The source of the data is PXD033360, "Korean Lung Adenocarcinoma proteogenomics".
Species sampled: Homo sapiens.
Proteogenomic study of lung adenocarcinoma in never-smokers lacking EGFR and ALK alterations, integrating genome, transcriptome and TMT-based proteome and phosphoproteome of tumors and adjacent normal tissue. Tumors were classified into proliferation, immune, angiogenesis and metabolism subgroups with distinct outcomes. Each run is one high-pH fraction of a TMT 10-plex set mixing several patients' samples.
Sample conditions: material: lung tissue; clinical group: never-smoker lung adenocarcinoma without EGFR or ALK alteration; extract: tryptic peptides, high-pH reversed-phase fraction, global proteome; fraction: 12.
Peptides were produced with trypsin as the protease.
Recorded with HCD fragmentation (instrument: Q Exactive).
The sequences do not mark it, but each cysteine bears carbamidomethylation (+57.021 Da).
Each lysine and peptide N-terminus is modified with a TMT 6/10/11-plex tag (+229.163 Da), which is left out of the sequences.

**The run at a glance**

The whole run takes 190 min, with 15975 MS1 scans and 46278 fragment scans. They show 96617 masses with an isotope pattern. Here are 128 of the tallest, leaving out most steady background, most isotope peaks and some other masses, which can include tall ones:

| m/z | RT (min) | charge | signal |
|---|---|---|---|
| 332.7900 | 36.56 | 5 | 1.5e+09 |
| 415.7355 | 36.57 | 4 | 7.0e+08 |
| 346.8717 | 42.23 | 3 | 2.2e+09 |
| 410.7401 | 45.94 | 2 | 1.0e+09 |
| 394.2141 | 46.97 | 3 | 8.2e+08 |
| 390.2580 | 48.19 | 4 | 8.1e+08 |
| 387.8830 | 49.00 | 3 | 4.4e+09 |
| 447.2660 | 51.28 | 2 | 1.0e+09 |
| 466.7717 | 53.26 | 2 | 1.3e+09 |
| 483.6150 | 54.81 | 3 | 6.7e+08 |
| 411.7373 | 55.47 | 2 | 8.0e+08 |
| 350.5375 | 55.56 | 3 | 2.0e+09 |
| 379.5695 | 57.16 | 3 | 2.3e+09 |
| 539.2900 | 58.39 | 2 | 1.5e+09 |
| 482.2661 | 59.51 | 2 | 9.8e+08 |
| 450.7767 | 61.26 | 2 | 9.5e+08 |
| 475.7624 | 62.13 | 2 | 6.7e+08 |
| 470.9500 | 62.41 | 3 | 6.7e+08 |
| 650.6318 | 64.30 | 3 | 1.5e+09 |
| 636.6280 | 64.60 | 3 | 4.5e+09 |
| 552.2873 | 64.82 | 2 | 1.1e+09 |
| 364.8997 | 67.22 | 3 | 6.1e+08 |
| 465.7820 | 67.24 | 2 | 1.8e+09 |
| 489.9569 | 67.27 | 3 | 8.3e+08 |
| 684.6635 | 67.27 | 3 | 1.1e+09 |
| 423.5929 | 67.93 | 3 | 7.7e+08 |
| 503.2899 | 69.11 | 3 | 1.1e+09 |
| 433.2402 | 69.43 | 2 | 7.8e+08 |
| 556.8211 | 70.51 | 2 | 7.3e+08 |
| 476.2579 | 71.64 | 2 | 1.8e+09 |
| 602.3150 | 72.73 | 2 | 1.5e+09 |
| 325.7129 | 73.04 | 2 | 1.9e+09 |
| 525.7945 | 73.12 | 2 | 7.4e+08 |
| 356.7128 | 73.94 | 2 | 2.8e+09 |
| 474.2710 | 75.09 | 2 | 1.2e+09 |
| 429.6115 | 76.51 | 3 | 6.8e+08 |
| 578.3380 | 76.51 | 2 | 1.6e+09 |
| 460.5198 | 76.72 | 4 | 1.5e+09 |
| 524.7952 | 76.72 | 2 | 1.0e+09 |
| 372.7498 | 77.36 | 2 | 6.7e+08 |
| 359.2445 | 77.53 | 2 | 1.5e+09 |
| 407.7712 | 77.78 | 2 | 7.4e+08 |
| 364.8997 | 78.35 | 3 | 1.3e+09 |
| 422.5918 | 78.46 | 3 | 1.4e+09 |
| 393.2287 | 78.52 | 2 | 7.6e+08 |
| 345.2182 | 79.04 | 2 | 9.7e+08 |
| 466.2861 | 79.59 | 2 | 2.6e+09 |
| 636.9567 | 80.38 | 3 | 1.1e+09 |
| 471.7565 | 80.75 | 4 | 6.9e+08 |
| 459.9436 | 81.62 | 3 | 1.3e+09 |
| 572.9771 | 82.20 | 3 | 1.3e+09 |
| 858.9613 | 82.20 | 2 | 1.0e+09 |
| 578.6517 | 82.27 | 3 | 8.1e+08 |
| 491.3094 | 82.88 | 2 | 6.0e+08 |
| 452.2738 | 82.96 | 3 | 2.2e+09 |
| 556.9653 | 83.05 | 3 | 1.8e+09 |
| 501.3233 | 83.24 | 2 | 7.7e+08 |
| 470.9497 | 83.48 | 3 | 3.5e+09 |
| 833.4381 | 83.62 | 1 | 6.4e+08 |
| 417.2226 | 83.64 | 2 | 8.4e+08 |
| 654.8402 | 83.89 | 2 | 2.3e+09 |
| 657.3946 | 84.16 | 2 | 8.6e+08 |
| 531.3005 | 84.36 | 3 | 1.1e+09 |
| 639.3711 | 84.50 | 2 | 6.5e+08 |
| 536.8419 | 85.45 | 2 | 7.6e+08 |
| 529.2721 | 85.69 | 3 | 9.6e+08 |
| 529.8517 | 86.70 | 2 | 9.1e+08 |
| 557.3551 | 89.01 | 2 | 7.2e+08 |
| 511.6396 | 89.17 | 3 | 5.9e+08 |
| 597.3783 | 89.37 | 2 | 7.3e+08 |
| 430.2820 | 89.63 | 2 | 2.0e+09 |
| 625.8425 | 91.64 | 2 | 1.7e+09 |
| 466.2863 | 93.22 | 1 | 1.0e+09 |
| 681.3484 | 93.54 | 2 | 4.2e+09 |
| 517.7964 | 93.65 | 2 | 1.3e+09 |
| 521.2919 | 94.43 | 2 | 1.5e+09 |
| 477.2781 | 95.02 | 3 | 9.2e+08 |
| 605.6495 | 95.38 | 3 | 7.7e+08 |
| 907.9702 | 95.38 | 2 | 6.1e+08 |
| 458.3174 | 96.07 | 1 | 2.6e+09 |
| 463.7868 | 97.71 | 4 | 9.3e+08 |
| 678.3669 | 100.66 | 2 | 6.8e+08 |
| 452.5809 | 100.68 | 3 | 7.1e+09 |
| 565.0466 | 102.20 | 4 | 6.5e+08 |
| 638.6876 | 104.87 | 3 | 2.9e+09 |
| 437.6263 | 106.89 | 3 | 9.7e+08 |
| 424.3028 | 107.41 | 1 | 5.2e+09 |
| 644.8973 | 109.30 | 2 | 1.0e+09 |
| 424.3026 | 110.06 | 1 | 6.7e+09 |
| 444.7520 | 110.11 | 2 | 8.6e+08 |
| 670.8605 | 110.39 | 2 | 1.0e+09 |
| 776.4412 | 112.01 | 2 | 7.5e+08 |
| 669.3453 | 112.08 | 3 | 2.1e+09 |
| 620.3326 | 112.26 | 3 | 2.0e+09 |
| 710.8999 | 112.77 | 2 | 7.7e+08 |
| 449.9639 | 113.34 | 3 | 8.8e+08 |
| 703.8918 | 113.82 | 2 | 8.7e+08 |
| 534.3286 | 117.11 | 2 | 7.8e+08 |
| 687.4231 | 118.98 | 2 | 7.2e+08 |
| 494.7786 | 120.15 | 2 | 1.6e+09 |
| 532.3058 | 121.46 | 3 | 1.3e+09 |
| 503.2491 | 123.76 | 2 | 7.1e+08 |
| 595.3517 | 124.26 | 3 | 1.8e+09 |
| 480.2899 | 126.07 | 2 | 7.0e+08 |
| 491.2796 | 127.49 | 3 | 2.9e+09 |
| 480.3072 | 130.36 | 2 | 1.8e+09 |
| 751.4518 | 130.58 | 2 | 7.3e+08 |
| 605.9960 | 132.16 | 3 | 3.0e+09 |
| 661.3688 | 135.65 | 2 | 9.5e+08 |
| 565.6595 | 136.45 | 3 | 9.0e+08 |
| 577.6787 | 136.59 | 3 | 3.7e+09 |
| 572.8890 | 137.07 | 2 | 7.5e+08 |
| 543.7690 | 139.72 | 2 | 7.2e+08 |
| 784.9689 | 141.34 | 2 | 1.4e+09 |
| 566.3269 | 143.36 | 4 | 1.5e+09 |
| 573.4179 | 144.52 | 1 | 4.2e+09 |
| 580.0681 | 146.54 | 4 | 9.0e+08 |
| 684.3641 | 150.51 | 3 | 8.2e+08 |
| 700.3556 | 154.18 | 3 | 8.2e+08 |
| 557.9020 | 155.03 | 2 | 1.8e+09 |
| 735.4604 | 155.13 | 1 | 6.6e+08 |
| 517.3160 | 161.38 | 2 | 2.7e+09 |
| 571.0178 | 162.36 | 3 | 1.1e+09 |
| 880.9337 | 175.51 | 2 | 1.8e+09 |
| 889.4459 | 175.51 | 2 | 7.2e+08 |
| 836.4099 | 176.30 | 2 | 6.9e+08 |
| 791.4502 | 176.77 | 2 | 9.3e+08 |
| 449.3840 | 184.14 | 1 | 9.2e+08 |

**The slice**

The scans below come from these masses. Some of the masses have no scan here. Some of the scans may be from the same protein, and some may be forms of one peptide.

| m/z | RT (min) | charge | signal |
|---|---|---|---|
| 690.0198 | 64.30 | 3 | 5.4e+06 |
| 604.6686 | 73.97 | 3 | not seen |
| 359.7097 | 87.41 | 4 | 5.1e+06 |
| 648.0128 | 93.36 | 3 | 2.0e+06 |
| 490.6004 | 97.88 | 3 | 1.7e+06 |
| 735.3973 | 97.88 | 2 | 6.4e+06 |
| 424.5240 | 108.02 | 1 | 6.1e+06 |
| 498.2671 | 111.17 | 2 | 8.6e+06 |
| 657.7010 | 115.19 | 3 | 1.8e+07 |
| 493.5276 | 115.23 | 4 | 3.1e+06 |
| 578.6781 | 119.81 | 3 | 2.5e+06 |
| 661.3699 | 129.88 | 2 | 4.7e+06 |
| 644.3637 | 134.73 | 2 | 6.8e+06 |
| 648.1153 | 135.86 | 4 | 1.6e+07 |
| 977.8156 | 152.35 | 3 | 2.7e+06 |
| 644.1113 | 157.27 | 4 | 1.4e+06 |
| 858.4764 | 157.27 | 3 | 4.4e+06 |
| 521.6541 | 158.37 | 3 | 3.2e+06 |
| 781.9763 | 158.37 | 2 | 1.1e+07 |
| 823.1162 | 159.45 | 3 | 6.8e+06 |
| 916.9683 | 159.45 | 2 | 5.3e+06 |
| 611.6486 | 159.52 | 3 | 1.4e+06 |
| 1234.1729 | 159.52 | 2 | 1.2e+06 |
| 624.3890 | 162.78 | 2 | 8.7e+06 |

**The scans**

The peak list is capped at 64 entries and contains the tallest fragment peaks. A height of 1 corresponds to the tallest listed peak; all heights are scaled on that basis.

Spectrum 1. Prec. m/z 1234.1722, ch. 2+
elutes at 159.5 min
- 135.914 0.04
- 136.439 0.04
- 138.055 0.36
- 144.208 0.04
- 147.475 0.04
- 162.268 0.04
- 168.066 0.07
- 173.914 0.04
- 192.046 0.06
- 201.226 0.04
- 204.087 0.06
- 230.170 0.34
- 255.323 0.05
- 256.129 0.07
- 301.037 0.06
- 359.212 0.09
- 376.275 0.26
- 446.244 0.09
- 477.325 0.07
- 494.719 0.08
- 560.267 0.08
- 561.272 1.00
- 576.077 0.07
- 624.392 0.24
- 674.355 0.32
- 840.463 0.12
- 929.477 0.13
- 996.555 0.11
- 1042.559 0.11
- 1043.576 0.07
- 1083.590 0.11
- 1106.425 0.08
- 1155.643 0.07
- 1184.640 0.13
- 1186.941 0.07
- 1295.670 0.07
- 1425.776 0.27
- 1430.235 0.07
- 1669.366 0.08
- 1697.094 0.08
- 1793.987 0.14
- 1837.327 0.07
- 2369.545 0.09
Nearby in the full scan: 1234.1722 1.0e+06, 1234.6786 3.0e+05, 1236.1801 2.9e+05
Annotation:
561.272	b3
230.170	whole tag
674.355	b4
1425.776	y11
376.275	y1
624.392	y3
1793.987	y15
1184.640	y9
929.477	b7
840.463	y5
1083.590	y8
1042.559	b8
996.555	y7
359.212	b1
446.244	b2
256.129	int(PSA)
1295.670	y10-NH3
477.325	y2
1155.643	b9
Best candidate: ESDLPSAILQTSGVSEFTK - 99%

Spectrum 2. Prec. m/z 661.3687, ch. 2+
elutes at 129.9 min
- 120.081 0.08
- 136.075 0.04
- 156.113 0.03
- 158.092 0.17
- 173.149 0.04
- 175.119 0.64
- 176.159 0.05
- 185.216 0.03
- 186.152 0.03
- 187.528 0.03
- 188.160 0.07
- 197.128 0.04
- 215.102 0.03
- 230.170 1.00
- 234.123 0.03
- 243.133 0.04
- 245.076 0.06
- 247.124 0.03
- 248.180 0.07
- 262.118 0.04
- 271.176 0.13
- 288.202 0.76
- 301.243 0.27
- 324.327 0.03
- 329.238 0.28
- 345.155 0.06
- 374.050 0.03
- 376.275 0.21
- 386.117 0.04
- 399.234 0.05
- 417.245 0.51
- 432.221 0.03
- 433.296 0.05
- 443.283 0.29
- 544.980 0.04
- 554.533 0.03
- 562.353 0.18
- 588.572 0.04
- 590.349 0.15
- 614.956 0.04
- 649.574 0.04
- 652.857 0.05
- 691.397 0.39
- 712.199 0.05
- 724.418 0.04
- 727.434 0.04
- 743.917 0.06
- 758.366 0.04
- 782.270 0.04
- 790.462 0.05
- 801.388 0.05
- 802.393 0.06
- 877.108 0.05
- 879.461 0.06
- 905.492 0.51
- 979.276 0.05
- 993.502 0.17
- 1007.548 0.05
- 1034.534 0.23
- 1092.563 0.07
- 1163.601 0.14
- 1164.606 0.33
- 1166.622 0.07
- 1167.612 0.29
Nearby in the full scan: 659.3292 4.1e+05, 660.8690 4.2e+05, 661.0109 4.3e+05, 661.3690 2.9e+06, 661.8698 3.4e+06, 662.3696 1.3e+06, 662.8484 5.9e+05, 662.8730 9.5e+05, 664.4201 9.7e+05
Annotation:
230.170	whole tag
288.202	y2
175.119	y1
905.492	b6
417.245	y3
691.397	b4
443.283	b2
329.238	b1
301.243	a1
1034.534	b7
562.353	a3
158.092	y1-NH3
993.502	y8
590.349	b3
271.176	y2-NH3
120.081	Imm-F
245.076	int(DQ(+0.98))
879.461	y7
790.462	b5
399.234	y3-H2O
652.857	precursor-NH3++
243.133	int(Q(+0.98)I)
262.118	int(NF)
234.123	int(NF-CO)
215.102	int(VD)
Best candidate: VNFTVDQ(+0.98)IR - 99%

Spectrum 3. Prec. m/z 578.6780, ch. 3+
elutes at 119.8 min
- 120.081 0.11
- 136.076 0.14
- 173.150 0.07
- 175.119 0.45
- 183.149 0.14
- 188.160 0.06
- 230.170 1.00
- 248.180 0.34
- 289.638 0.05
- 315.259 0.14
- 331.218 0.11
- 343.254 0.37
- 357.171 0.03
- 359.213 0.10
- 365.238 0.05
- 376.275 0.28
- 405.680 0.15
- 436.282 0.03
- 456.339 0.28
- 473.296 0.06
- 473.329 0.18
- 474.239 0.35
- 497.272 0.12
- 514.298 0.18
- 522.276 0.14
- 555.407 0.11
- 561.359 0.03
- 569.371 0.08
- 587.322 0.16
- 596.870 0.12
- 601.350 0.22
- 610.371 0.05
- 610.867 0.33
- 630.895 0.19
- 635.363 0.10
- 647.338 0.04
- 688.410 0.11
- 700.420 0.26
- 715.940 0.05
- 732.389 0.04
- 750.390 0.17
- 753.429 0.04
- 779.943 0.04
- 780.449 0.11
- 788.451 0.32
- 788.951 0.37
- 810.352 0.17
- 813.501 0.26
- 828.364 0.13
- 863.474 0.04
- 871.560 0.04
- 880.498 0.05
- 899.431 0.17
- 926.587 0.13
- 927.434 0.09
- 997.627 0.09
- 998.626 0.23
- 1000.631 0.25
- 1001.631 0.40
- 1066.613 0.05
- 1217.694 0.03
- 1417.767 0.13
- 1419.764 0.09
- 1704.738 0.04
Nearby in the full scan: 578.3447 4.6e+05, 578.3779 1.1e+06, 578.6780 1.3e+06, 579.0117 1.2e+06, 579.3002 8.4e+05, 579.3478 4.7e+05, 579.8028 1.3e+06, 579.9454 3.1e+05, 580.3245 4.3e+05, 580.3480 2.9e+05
Annotation:
230.170	whole tag
175.119	y1
474.239	b2
610.867	b6++
630.895	y8++
514.298	y4
750.390	b4
587.322	b3
136.076	Imm-Y
497.272	y4-NH3
688.410	y9++
331.218	a1
780.449	b9++
359.213	b1
715.940	b8++
863.474	b5
871.560	y5
436.282	y5++
Best candidate: EDLYLKPIQ(+0.98)R - 99%

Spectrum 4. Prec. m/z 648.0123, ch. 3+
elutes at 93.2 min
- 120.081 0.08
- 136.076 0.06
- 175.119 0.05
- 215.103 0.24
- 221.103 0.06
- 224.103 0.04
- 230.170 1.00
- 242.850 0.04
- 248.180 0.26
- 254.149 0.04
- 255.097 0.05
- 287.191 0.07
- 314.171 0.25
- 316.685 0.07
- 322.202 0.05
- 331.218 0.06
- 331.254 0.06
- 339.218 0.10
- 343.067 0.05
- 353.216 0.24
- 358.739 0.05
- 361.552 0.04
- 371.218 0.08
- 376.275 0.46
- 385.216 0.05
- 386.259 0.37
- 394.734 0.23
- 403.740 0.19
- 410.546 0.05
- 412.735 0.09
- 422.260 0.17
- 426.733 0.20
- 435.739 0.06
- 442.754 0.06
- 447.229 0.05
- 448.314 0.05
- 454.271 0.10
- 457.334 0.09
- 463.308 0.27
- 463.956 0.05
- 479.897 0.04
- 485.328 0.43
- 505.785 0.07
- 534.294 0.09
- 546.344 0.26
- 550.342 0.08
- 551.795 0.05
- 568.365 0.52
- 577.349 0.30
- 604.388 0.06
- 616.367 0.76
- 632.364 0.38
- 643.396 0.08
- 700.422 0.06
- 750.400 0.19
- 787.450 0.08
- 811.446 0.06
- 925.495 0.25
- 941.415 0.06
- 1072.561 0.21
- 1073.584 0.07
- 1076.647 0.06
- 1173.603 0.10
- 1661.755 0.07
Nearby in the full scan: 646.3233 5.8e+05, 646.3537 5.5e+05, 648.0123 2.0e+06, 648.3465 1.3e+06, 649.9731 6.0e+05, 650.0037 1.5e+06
Annotation:
230.170	whole tag
568.365	b4-CH4SO
376.275	y1
485.328	b3
632.364	b4
386.259	b2
577.349	y3
463.308	y2
925.495	y7
1072.561	y8
426.733	b6-H2O++
1173.603	y9
457.334	a3
120.081	Imm-F
287.191	b1
435.739	b6++
136.076	Imm-Y
811.446	y5
385.216	b5++
Best candidate: GVVM(+15.99)HTFGGYANSK - 99%

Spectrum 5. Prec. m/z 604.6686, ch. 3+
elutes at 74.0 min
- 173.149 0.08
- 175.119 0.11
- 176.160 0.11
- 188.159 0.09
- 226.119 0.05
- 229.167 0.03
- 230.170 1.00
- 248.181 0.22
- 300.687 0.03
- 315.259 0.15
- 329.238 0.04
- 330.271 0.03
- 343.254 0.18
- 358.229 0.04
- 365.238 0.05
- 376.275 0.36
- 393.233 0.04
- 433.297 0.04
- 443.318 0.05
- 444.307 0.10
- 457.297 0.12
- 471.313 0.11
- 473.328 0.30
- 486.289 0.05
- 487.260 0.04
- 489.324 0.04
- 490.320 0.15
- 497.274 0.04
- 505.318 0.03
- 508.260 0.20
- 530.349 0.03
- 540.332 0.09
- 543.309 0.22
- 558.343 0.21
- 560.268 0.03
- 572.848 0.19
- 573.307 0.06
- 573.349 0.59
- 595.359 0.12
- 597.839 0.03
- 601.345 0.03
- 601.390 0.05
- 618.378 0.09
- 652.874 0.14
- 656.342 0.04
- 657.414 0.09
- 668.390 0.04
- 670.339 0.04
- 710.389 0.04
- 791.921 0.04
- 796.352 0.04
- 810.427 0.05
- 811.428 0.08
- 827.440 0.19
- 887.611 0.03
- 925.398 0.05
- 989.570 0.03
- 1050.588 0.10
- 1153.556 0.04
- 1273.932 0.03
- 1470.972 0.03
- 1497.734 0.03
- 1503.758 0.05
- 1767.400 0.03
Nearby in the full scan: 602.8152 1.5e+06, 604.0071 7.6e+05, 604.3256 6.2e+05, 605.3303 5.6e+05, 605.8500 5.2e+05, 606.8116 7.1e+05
Annotation:
230.170	whole tag
376.275	y1
473.328	y2
508.260	b2
652.874	y7++
444.307	y4++
365.238	a1
925.398	b5
710.389	y8++
670.339	b7++
393.233	b1
796.352	b4
887.611	y4
Best candidate: YDCQEGKPK - 98%

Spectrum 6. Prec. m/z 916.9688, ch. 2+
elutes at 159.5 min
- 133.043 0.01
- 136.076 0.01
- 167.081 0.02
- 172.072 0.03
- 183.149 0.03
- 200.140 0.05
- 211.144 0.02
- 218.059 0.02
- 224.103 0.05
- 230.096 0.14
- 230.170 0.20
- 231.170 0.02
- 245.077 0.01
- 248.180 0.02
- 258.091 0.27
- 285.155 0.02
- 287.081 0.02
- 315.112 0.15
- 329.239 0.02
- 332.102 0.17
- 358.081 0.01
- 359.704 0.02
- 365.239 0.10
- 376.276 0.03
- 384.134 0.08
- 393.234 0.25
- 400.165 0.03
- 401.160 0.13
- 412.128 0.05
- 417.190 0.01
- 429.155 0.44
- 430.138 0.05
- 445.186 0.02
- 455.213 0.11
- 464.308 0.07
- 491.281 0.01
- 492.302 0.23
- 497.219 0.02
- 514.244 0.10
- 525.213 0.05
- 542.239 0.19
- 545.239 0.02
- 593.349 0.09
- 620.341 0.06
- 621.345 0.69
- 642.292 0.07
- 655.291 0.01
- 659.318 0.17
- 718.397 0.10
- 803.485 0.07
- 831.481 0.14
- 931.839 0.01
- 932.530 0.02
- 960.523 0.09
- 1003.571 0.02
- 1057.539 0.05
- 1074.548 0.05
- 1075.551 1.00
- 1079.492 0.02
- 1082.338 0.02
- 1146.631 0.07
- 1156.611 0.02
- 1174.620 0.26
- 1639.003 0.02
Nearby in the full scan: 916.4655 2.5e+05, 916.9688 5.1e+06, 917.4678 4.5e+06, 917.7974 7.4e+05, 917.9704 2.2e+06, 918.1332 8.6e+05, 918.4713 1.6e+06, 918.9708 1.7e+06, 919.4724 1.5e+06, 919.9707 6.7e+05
Annotation:
1075.551	b7
621.345	b3
429.155	int(PCGN)
258.091	int(PC)
1174.620	b8
393.234	b1
492.302	b2
230.170	whole tag
542.239	int(PCGNI)
332.102	int(CGN)
659.318	y6
315.112	int(PCG)
230.096	int(PC-CO)
831.481	b5
455.213	int(PIED)
365.239	a1
718.397	b4
593.349	a3
960.523	b6
464.308	a2
803.485	a5
1146.631	a8
642.292	y6-NH3
1057.539	b7-H2O
183.149	int(PI-CO)
172.072	int(GN)
445.186	int(CGNI)
285.155	int(GNI)
1156.611	b8-H2O
211.144	int(PI)
218.059	int(CG)
545.239	y5-NH3
231.170	y2
932.530	a6
245.077	int(ED)
136.076	Imm-Y
133.043	Imm-C(cam)
Best candidate: YVEPIEDVPCGNIV - 99%

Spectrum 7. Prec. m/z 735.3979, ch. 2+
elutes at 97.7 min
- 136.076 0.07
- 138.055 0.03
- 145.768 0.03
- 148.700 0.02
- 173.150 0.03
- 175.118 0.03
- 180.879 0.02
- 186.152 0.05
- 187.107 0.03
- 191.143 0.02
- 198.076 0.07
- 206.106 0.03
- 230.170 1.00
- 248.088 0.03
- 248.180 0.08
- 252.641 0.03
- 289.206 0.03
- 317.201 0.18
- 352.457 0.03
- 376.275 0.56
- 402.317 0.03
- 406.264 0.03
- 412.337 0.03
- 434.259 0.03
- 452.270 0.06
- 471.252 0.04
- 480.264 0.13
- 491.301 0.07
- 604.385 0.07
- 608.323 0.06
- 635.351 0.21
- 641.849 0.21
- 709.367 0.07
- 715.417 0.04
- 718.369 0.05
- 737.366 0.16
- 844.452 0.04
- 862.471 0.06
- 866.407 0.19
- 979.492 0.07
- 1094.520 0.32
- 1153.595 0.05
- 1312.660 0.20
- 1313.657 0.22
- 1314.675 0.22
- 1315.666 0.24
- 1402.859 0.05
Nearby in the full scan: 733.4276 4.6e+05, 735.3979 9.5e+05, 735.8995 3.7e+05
Annotation:
230.170	whole tag
376.275	y1
1094.520	b7
866.407	b5
317.201	b1
737.366	b4
480.264	b2
136.076	Imm-Y
491.301	y2
709.367	a4
979.492	b6
604.385	y3
862.471	y5
608.323	b3
452.270	a2
1153.595	y7
715.417	y4-H2O
844.452	y5-H2O
289.206	a1
Best candidate: SYQEELDK - 99%

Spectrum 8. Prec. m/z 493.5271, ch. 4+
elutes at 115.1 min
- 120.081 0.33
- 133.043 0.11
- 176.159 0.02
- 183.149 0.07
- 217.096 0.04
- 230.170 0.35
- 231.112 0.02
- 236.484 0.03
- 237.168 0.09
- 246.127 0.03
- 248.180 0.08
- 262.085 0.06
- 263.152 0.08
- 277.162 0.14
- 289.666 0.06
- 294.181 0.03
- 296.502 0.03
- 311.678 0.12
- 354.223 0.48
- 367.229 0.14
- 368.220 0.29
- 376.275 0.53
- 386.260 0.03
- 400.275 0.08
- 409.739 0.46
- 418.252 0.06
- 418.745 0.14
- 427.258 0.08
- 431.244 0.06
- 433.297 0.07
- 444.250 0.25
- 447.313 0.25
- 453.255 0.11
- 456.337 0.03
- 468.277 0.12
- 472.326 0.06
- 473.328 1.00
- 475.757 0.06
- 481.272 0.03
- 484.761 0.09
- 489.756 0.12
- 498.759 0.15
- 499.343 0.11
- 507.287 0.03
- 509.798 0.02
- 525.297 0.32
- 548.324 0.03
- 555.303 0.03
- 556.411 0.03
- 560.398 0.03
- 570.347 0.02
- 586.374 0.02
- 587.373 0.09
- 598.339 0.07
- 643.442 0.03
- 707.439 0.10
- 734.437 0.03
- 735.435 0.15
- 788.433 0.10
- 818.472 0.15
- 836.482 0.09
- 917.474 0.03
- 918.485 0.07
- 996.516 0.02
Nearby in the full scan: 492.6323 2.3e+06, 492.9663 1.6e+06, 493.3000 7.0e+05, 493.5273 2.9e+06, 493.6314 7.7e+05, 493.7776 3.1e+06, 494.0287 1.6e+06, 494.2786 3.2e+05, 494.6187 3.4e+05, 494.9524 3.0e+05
Annotation:
473.328	y2
376.275	y1
409.739	b6-H2O++
230.170	whole tag
120.081	Imm-F
525.297	b3
368.220	b5++
498.759	b7++
735.435	b5
818.472	b6-H2O
418.745	b6++
367.229	b1
311.678	b4++
468.277	b2
489.756	b7-H2O++
133.043	Imm-C(cam)
707.439	a5
587.373	y3
237.168	y2++
836.482	b6
263.152	b3++
262.085	int(TC)
734.437	y4
507.287	b3-H2O
555.303	b8++
570.347	y3-NH3
996.516	b7
Best candidate: HTGPITCLQFNPK - 99%
Another precursor seems to contribute: GLVSSDELAK (3+, m/z 492.96): b2 400.275, y2 447.313, b3 499.343, y3 560.398, b4 586.374, b6 788.433, b7 917.474

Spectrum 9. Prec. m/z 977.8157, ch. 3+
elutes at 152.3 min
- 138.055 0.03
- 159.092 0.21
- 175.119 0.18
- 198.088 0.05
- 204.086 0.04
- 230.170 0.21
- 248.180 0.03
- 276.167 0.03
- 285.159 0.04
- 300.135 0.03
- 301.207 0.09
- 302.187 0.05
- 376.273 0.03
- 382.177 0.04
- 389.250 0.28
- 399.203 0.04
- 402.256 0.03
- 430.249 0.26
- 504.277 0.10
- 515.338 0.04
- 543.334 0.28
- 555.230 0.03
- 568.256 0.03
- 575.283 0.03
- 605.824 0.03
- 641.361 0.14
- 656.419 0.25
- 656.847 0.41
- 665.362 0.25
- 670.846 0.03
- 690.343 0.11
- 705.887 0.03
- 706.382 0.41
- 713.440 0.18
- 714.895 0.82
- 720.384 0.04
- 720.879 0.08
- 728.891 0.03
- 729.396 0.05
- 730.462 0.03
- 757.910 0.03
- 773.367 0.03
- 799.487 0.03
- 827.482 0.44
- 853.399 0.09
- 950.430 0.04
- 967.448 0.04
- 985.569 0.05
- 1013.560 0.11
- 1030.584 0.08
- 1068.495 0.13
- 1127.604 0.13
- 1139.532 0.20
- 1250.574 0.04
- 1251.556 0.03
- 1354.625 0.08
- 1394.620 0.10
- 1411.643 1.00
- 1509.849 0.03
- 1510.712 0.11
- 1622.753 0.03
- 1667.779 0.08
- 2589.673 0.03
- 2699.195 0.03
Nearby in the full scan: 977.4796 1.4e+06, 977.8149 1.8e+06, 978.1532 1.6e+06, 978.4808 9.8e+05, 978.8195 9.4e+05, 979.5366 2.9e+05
Annotation:
1411.643	y13
827.482	b6
543.334	b3
389.250	y3
430.249	b2
656.419	b4
159.092	Imm-W
230.170	whole tag
1139.532	y10
713.440	b5
175.119	y1
1127.604	b8
1068.495	y9
1013.560	b7
690.343	y6
1510.712	y14
504.277	y4
1394.620	y13-NH3
853.399	y7
301.207	b1
1354.625	y12
985.569	a7
515.338	a3
967.448	y8
1250.574	y11-NH3
799.487	a6
402.256	a2
276.167	y2
Best candidate: AEILGNWNM(+15.99)FVGSQATNYGEDLTR - 90%

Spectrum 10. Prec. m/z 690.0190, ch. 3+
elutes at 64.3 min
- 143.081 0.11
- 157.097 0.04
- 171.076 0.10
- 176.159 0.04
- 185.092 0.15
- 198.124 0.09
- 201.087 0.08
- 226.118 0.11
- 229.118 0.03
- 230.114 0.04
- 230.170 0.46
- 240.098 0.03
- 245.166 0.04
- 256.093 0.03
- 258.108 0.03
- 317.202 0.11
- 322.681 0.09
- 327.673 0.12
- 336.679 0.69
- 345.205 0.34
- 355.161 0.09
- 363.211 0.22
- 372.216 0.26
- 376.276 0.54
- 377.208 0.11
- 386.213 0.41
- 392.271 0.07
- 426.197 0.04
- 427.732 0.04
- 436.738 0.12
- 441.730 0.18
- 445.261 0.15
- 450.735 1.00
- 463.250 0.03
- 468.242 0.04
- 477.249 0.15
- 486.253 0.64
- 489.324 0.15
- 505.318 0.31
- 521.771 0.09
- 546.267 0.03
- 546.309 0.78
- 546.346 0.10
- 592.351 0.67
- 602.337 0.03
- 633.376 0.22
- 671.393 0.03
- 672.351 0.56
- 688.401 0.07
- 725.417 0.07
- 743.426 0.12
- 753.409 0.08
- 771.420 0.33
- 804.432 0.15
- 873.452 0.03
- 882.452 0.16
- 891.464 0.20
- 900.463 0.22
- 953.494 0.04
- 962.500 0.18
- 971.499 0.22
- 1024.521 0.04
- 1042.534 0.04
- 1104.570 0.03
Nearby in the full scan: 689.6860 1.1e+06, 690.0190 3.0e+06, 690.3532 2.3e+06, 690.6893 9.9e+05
Annotation:
592.351	y3
672.351	b5-CH4SO
376.276	y1
230.170	whole tag
345.205	y4++
771.420	b6-CH4SO
505.318	y2
971.499	b8-CH4SO
900.463	b7-CH4SO
891.464	y6
962.500	y7
804.432	y5
445.261	b2
317.202	b1
1042.534	b9-CH4SO
230.114	int(AAS)
671.393	y4-H2O
1104.570	y9
873.452	y6-H2O
Best candidate: SQM(+15.99)SGVEAAASDPSEK - 90%

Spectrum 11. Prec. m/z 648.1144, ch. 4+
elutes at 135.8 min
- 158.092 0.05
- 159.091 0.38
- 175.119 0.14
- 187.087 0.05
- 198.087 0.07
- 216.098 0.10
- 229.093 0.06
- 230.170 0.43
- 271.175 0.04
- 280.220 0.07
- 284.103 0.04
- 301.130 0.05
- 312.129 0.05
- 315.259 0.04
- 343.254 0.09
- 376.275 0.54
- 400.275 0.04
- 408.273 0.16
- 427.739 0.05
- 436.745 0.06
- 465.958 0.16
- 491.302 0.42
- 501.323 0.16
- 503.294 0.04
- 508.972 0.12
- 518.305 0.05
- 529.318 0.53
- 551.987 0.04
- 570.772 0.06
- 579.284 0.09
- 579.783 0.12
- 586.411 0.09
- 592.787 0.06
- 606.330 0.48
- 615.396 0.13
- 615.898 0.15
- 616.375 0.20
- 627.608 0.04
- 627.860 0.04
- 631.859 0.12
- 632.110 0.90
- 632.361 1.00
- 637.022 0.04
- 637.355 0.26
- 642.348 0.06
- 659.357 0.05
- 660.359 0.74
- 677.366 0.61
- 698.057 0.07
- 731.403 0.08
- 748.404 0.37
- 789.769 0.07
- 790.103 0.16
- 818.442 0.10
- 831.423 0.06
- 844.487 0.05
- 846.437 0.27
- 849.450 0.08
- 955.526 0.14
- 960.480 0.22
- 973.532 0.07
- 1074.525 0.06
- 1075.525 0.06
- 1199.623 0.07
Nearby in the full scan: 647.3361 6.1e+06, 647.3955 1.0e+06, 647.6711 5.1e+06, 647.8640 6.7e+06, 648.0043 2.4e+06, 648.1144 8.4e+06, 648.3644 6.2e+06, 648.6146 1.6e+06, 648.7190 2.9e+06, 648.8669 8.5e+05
Annotation:
632.361	precursor-CH4SO++++ iso1
632.110	precursor-CH4SO++++
230.170	whole tag
616.375	y5
501.323	b5++
408.273	b3++
175.119	y1
955.526	y8-H2O
731.403	y6
1199.623	y10
973.532	y8
158.092	y1-NH3
844.487	y7
271.175	y2-NH3
503.294	y4
Best candidate: KLDVSIEM(+15.99)PEELDISQLR - 90%

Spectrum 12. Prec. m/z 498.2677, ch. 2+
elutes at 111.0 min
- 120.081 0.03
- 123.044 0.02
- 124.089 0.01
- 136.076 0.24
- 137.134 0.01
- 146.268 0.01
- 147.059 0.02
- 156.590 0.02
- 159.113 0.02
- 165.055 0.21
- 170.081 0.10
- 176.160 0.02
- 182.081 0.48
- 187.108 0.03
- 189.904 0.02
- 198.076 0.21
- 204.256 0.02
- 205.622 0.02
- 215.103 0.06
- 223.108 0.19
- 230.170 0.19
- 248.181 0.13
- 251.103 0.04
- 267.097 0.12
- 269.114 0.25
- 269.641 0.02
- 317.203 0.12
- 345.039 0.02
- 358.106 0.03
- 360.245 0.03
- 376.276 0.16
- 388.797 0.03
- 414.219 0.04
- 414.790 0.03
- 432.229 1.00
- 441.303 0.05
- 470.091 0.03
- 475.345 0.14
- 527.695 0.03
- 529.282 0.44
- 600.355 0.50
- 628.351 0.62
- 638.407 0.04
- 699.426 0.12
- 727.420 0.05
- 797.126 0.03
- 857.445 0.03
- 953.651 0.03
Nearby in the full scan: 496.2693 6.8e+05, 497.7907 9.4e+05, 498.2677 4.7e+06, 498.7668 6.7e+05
Annotation:
432.229	b2
628.351	b4
600.355	a4
182.081	y1
529.282	b3
269.114	y2
136.076	Imm-Y
230.170	whole tag
699.426	a5
317.203	b1
727.420	b5
251.103	y2-H2O
414.219	b2-H2O
187.108	int(VS)
159.113	int(VS-CO)
Best candidate: SDPVVSY - 99%

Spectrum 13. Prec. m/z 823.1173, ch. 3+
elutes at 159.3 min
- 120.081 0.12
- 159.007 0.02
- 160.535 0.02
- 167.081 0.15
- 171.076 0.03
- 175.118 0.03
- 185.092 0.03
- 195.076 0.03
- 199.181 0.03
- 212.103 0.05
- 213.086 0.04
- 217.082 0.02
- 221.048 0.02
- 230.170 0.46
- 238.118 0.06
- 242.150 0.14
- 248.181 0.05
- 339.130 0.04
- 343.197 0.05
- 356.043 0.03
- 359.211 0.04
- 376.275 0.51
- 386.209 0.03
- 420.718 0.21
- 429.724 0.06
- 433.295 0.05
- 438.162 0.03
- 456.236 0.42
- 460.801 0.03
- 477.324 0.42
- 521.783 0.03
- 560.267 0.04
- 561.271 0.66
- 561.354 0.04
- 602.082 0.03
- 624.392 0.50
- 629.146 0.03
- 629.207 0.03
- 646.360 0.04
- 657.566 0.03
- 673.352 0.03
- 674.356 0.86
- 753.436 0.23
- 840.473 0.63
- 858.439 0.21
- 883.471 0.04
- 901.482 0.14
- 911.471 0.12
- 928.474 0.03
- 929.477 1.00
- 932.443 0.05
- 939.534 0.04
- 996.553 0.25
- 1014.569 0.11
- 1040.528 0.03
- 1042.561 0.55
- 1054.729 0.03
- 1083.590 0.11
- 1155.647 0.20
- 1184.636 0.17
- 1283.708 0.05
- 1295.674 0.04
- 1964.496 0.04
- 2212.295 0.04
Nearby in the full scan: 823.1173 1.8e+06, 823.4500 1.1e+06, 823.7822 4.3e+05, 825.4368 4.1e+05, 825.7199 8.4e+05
Same neutral mass as scan 1, in a different charge state and at about the same time. The peaks in common include that scan's b9, y1, y2, y3, y5, y7, y8 and y9.
Annotation:
929.477	b7
674.356	b4
561.271	b3
840.473	y5
1042.561	b8
376.275	y1
624.392	y3
230.170	whole tag
477.324	y2
996.553	y7
753.436	y4
858.439	b6
1155.647	b9
1184.636	y9
167.081	int(PS-H2O)
901.482	a7
242.150	int(LQ)
120.081	Imm-F
911.471	b7-H2O
1083.590	y8
1014.569	a8
1283.708	b10
343.197	int(LQT)
359.211	b1
1295.674	y10-NH3
646.360	a4
939.534	y6
185.092	int(PS)
217.082	int(SE)
Best candidate: ESDLPSAILQTSGVSEFTK - 99%

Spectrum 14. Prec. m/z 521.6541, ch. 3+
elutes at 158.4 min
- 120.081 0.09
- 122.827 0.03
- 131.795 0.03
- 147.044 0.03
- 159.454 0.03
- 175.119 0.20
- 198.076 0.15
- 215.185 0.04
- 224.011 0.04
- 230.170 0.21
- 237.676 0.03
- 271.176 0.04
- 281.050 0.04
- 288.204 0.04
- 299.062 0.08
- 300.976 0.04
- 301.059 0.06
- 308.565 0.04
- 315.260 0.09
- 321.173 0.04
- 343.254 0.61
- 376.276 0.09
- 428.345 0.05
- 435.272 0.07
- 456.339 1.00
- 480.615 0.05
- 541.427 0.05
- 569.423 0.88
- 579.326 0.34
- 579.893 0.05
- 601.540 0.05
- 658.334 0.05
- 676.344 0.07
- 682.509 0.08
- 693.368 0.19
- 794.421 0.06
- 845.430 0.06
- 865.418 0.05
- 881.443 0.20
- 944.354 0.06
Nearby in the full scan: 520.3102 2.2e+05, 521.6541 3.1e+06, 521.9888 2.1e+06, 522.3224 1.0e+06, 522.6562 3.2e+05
Annotation:
456.339	b2
569.423	b3
343.254	b1
579.326	y5
230.170	whole tag
881.443	y8
175.119	y1
693.368	y6
120.081	Imm-F
315.260	a1
682.509	b4
676.344	y6-NH3
435.272	y3
794.421	y7
428.345	a2
541.427	a3
288.204	y2
271.176	y2-NH3
Best candidate: LILISTNGSFIR - 99%

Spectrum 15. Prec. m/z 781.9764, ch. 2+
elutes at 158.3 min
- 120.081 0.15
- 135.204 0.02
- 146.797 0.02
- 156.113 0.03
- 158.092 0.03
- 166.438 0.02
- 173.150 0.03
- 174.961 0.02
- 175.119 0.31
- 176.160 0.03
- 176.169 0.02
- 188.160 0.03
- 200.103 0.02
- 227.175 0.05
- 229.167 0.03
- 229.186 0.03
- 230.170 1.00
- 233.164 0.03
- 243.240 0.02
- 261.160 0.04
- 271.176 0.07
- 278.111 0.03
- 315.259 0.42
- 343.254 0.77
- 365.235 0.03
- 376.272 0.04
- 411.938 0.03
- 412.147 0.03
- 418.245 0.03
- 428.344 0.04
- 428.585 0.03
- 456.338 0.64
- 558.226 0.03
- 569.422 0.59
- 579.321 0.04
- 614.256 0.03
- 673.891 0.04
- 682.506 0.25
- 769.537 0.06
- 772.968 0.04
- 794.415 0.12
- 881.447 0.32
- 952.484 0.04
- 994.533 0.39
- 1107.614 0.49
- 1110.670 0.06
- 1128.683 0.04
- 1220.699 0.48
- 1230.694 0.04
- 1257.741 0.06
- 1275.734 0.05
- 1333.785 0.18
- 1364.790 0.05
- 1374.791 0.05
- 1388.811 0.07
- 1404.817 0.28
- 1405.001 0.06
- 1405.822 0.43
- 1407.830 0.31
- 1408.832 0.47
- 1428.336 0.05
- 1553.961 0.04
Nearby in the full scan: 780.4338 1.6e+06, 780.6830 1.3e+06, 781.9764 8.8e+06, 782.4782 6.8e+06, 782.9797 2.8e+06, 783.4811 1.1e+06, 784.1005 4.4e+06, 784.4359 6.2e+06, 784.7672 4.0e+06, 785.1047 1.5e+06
The same neutral mass as scan 14, in a different charge state and at about the same time. The peaks in common include scan 14's b1, b2, b3, b4, y1, y5, y7 and y8.
Annotation:
230.170	whole tag
343.254	b1
456.338	b2
569.422	b3
1107.614	y10
1220.699	y11
315.259	a1
994.533	y9
881.447	y8
175.119	y1
682.506	b4
120.081	Imm-F
794.415	y7
271.176	y2-NH3
769.537	b5
1257.741	b10-H2O
1110.670	b9-H2O
227.175	int(IL)
579.321	y5
428.344	a2
1128.683	b9
772.968	precursor-H2O++
261.160	int(FI)
418.245	y3-NH3
158.092	y1-NH3
233.164	int(FI-CO)
Best candidate: LILISTNGSFIR - 99%

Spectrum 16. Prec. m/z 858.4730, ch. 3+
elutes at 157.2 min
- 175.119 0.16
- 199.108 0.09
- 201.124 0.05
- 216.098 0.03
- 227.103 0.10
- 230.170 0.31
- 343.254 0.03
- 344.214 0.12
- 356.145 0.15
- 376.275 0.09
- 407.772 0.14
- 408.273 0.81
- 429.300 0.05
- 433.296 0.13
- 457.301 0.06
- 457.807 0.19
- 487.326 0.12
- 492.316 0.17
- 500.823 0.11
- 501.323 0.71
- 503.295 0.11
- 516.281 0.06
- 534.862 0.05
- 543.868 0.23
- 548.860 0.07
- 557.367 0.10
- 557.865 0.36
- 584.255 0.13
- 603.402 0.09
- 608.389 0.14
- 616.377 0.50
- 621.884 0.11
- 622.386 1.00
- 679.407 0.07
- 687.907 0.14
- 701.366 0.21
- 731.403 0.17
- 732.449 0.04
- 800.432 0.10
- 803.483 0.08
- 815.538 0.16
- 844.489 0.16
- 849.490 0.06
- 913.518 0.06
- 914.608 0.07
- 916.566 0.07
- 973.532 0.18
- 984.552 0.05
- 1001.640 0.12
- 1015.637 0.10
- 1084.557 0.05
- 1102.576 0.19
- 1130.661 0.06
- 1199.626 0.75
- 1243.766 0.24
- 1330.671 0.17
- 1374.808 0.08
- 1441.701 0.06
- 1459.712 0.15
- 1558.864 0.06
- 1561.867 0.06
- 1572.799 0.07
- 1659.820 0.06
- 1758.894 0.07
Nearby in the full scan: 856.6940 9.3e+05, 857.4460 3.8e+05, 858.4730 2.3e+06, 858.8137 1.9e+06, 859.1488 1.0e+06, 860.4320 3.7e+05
Compared with scan 11, this peptide measures about 16.03 Da lighter. The peaks in common include that scan's b5++, y1, y4, y5, y6, y7, y8 and y10.
Annotation:
622.386	b7++
408.273	b3++
1199.626	y10
501.323	b5++
616.377	y5
557.865	b6++
230.170	whole tag
1243.766	b7
457.807	b4++
1102.576	y9
973.532	y8
492.316	b5-H2O++
1330.671	y11
731.403	y6
815.538	b3
175.119	y1
844.489	y7
1459.712	y12
356.145	int(PEE)
687.907	b8++
584.255	int(PEELD)
1001.640	b5
503.295	y4
227.103	int(PE)
199.108	int(PE-CO)
1374.808	b8
914.608	b4
548.860	b6-H2O++
1758.894	y15
1572.799	y13
1441.701	y12-H2O
1659.820	y14
201.124	int(SI)
1084.557	y9-H2O
216.098	int(SQ)
Best candidate: KLDVSIEMPEELDISQLR - 90%

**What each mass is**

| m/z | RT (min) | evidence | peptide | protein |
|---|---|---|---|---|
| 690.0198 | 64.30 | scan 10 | SQM(+15.99)SGVEAAASDPSEK | FKBP15 |
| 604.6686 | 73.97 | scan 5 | YDCQEGKPK | WDR82 |
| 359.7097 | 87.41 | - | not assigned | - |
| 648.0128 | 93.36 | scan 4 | GVVM(+15.99)HTFGGYANSK | WDR82 |
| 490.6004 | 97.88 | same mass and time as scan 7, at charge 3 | SYQEELDK | FKBP15 |
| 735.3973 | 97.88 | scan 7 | SYQEELDK | FKBP15 |
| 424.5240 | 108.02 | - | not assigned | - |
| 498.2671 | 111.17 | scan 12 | SDPVVSY | EEF2 |
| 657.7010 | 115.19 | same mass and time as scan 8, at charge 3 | HTGPITCLQFNPK | WDR82 |
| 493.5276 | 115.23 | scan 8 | HTGPITCLQFNPK | WDR82 |
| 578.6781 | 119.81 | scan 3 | EDLYLKPIQ(+0.98)R | EEF2 |
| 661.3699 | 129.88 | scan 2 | VNFTVDQ(+0.98)IR | EEF2 |
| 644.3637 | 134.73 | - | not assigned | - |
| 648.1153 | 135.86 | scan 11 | KLDVSIEM(+15.99)PEELDISQLR | USP5 |
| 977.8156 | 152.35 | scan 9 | AEILGNWNM(+15.99)FVGSQATNYGEDLTR | RCN3 |
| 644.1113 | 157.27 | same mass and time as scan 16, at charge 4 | KLDVSIEMPEELDISQLR | USP5 |
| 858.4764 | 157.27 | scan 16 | KLDVSIEMPEELDISQLR | USP5 |
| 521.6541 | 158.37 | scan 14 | LILISTNGSFIR | WDR82 |
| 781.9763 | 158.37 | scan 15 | LILISTNGSFIR | WDR82 |
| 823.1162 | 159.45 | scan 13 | ESDLPSAILQTSGVSEFTK | CDC5L |
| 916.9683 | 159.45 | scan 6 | YVEPIEDVPCGNIV | EEF2 |
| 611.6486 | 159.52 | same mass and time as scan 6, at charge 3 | YVEPIEDVPCGNIV | EEF2 |
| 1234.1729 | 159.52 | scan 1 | ESDLPSAILQTSGVSEFTK | CDC5L |
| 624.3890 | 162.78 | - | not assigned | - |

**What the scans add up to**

- Scans 2, 3, 6 and 12: 4 peptides of Elongation factor 2 (EEF2, P13639). These scans cover residues 2-10, 440-449, 457-470 and 573-579 of its 858 residues.
- Scans 4, 5, 8, 14 and 15: 4 peptides of WD repeat-containing protein 82 (WDR82, Q6UXN9). These scans cover residues 48-56, 208-219, 226-239 and 281-293 of its 313 residues.
- Scans 7 and 10: 2 peptides of FK506-binding protein 15 (FKBP15, Q5T1M5). These scans cover residues 767-774 and 871-886 of its 1219 residues.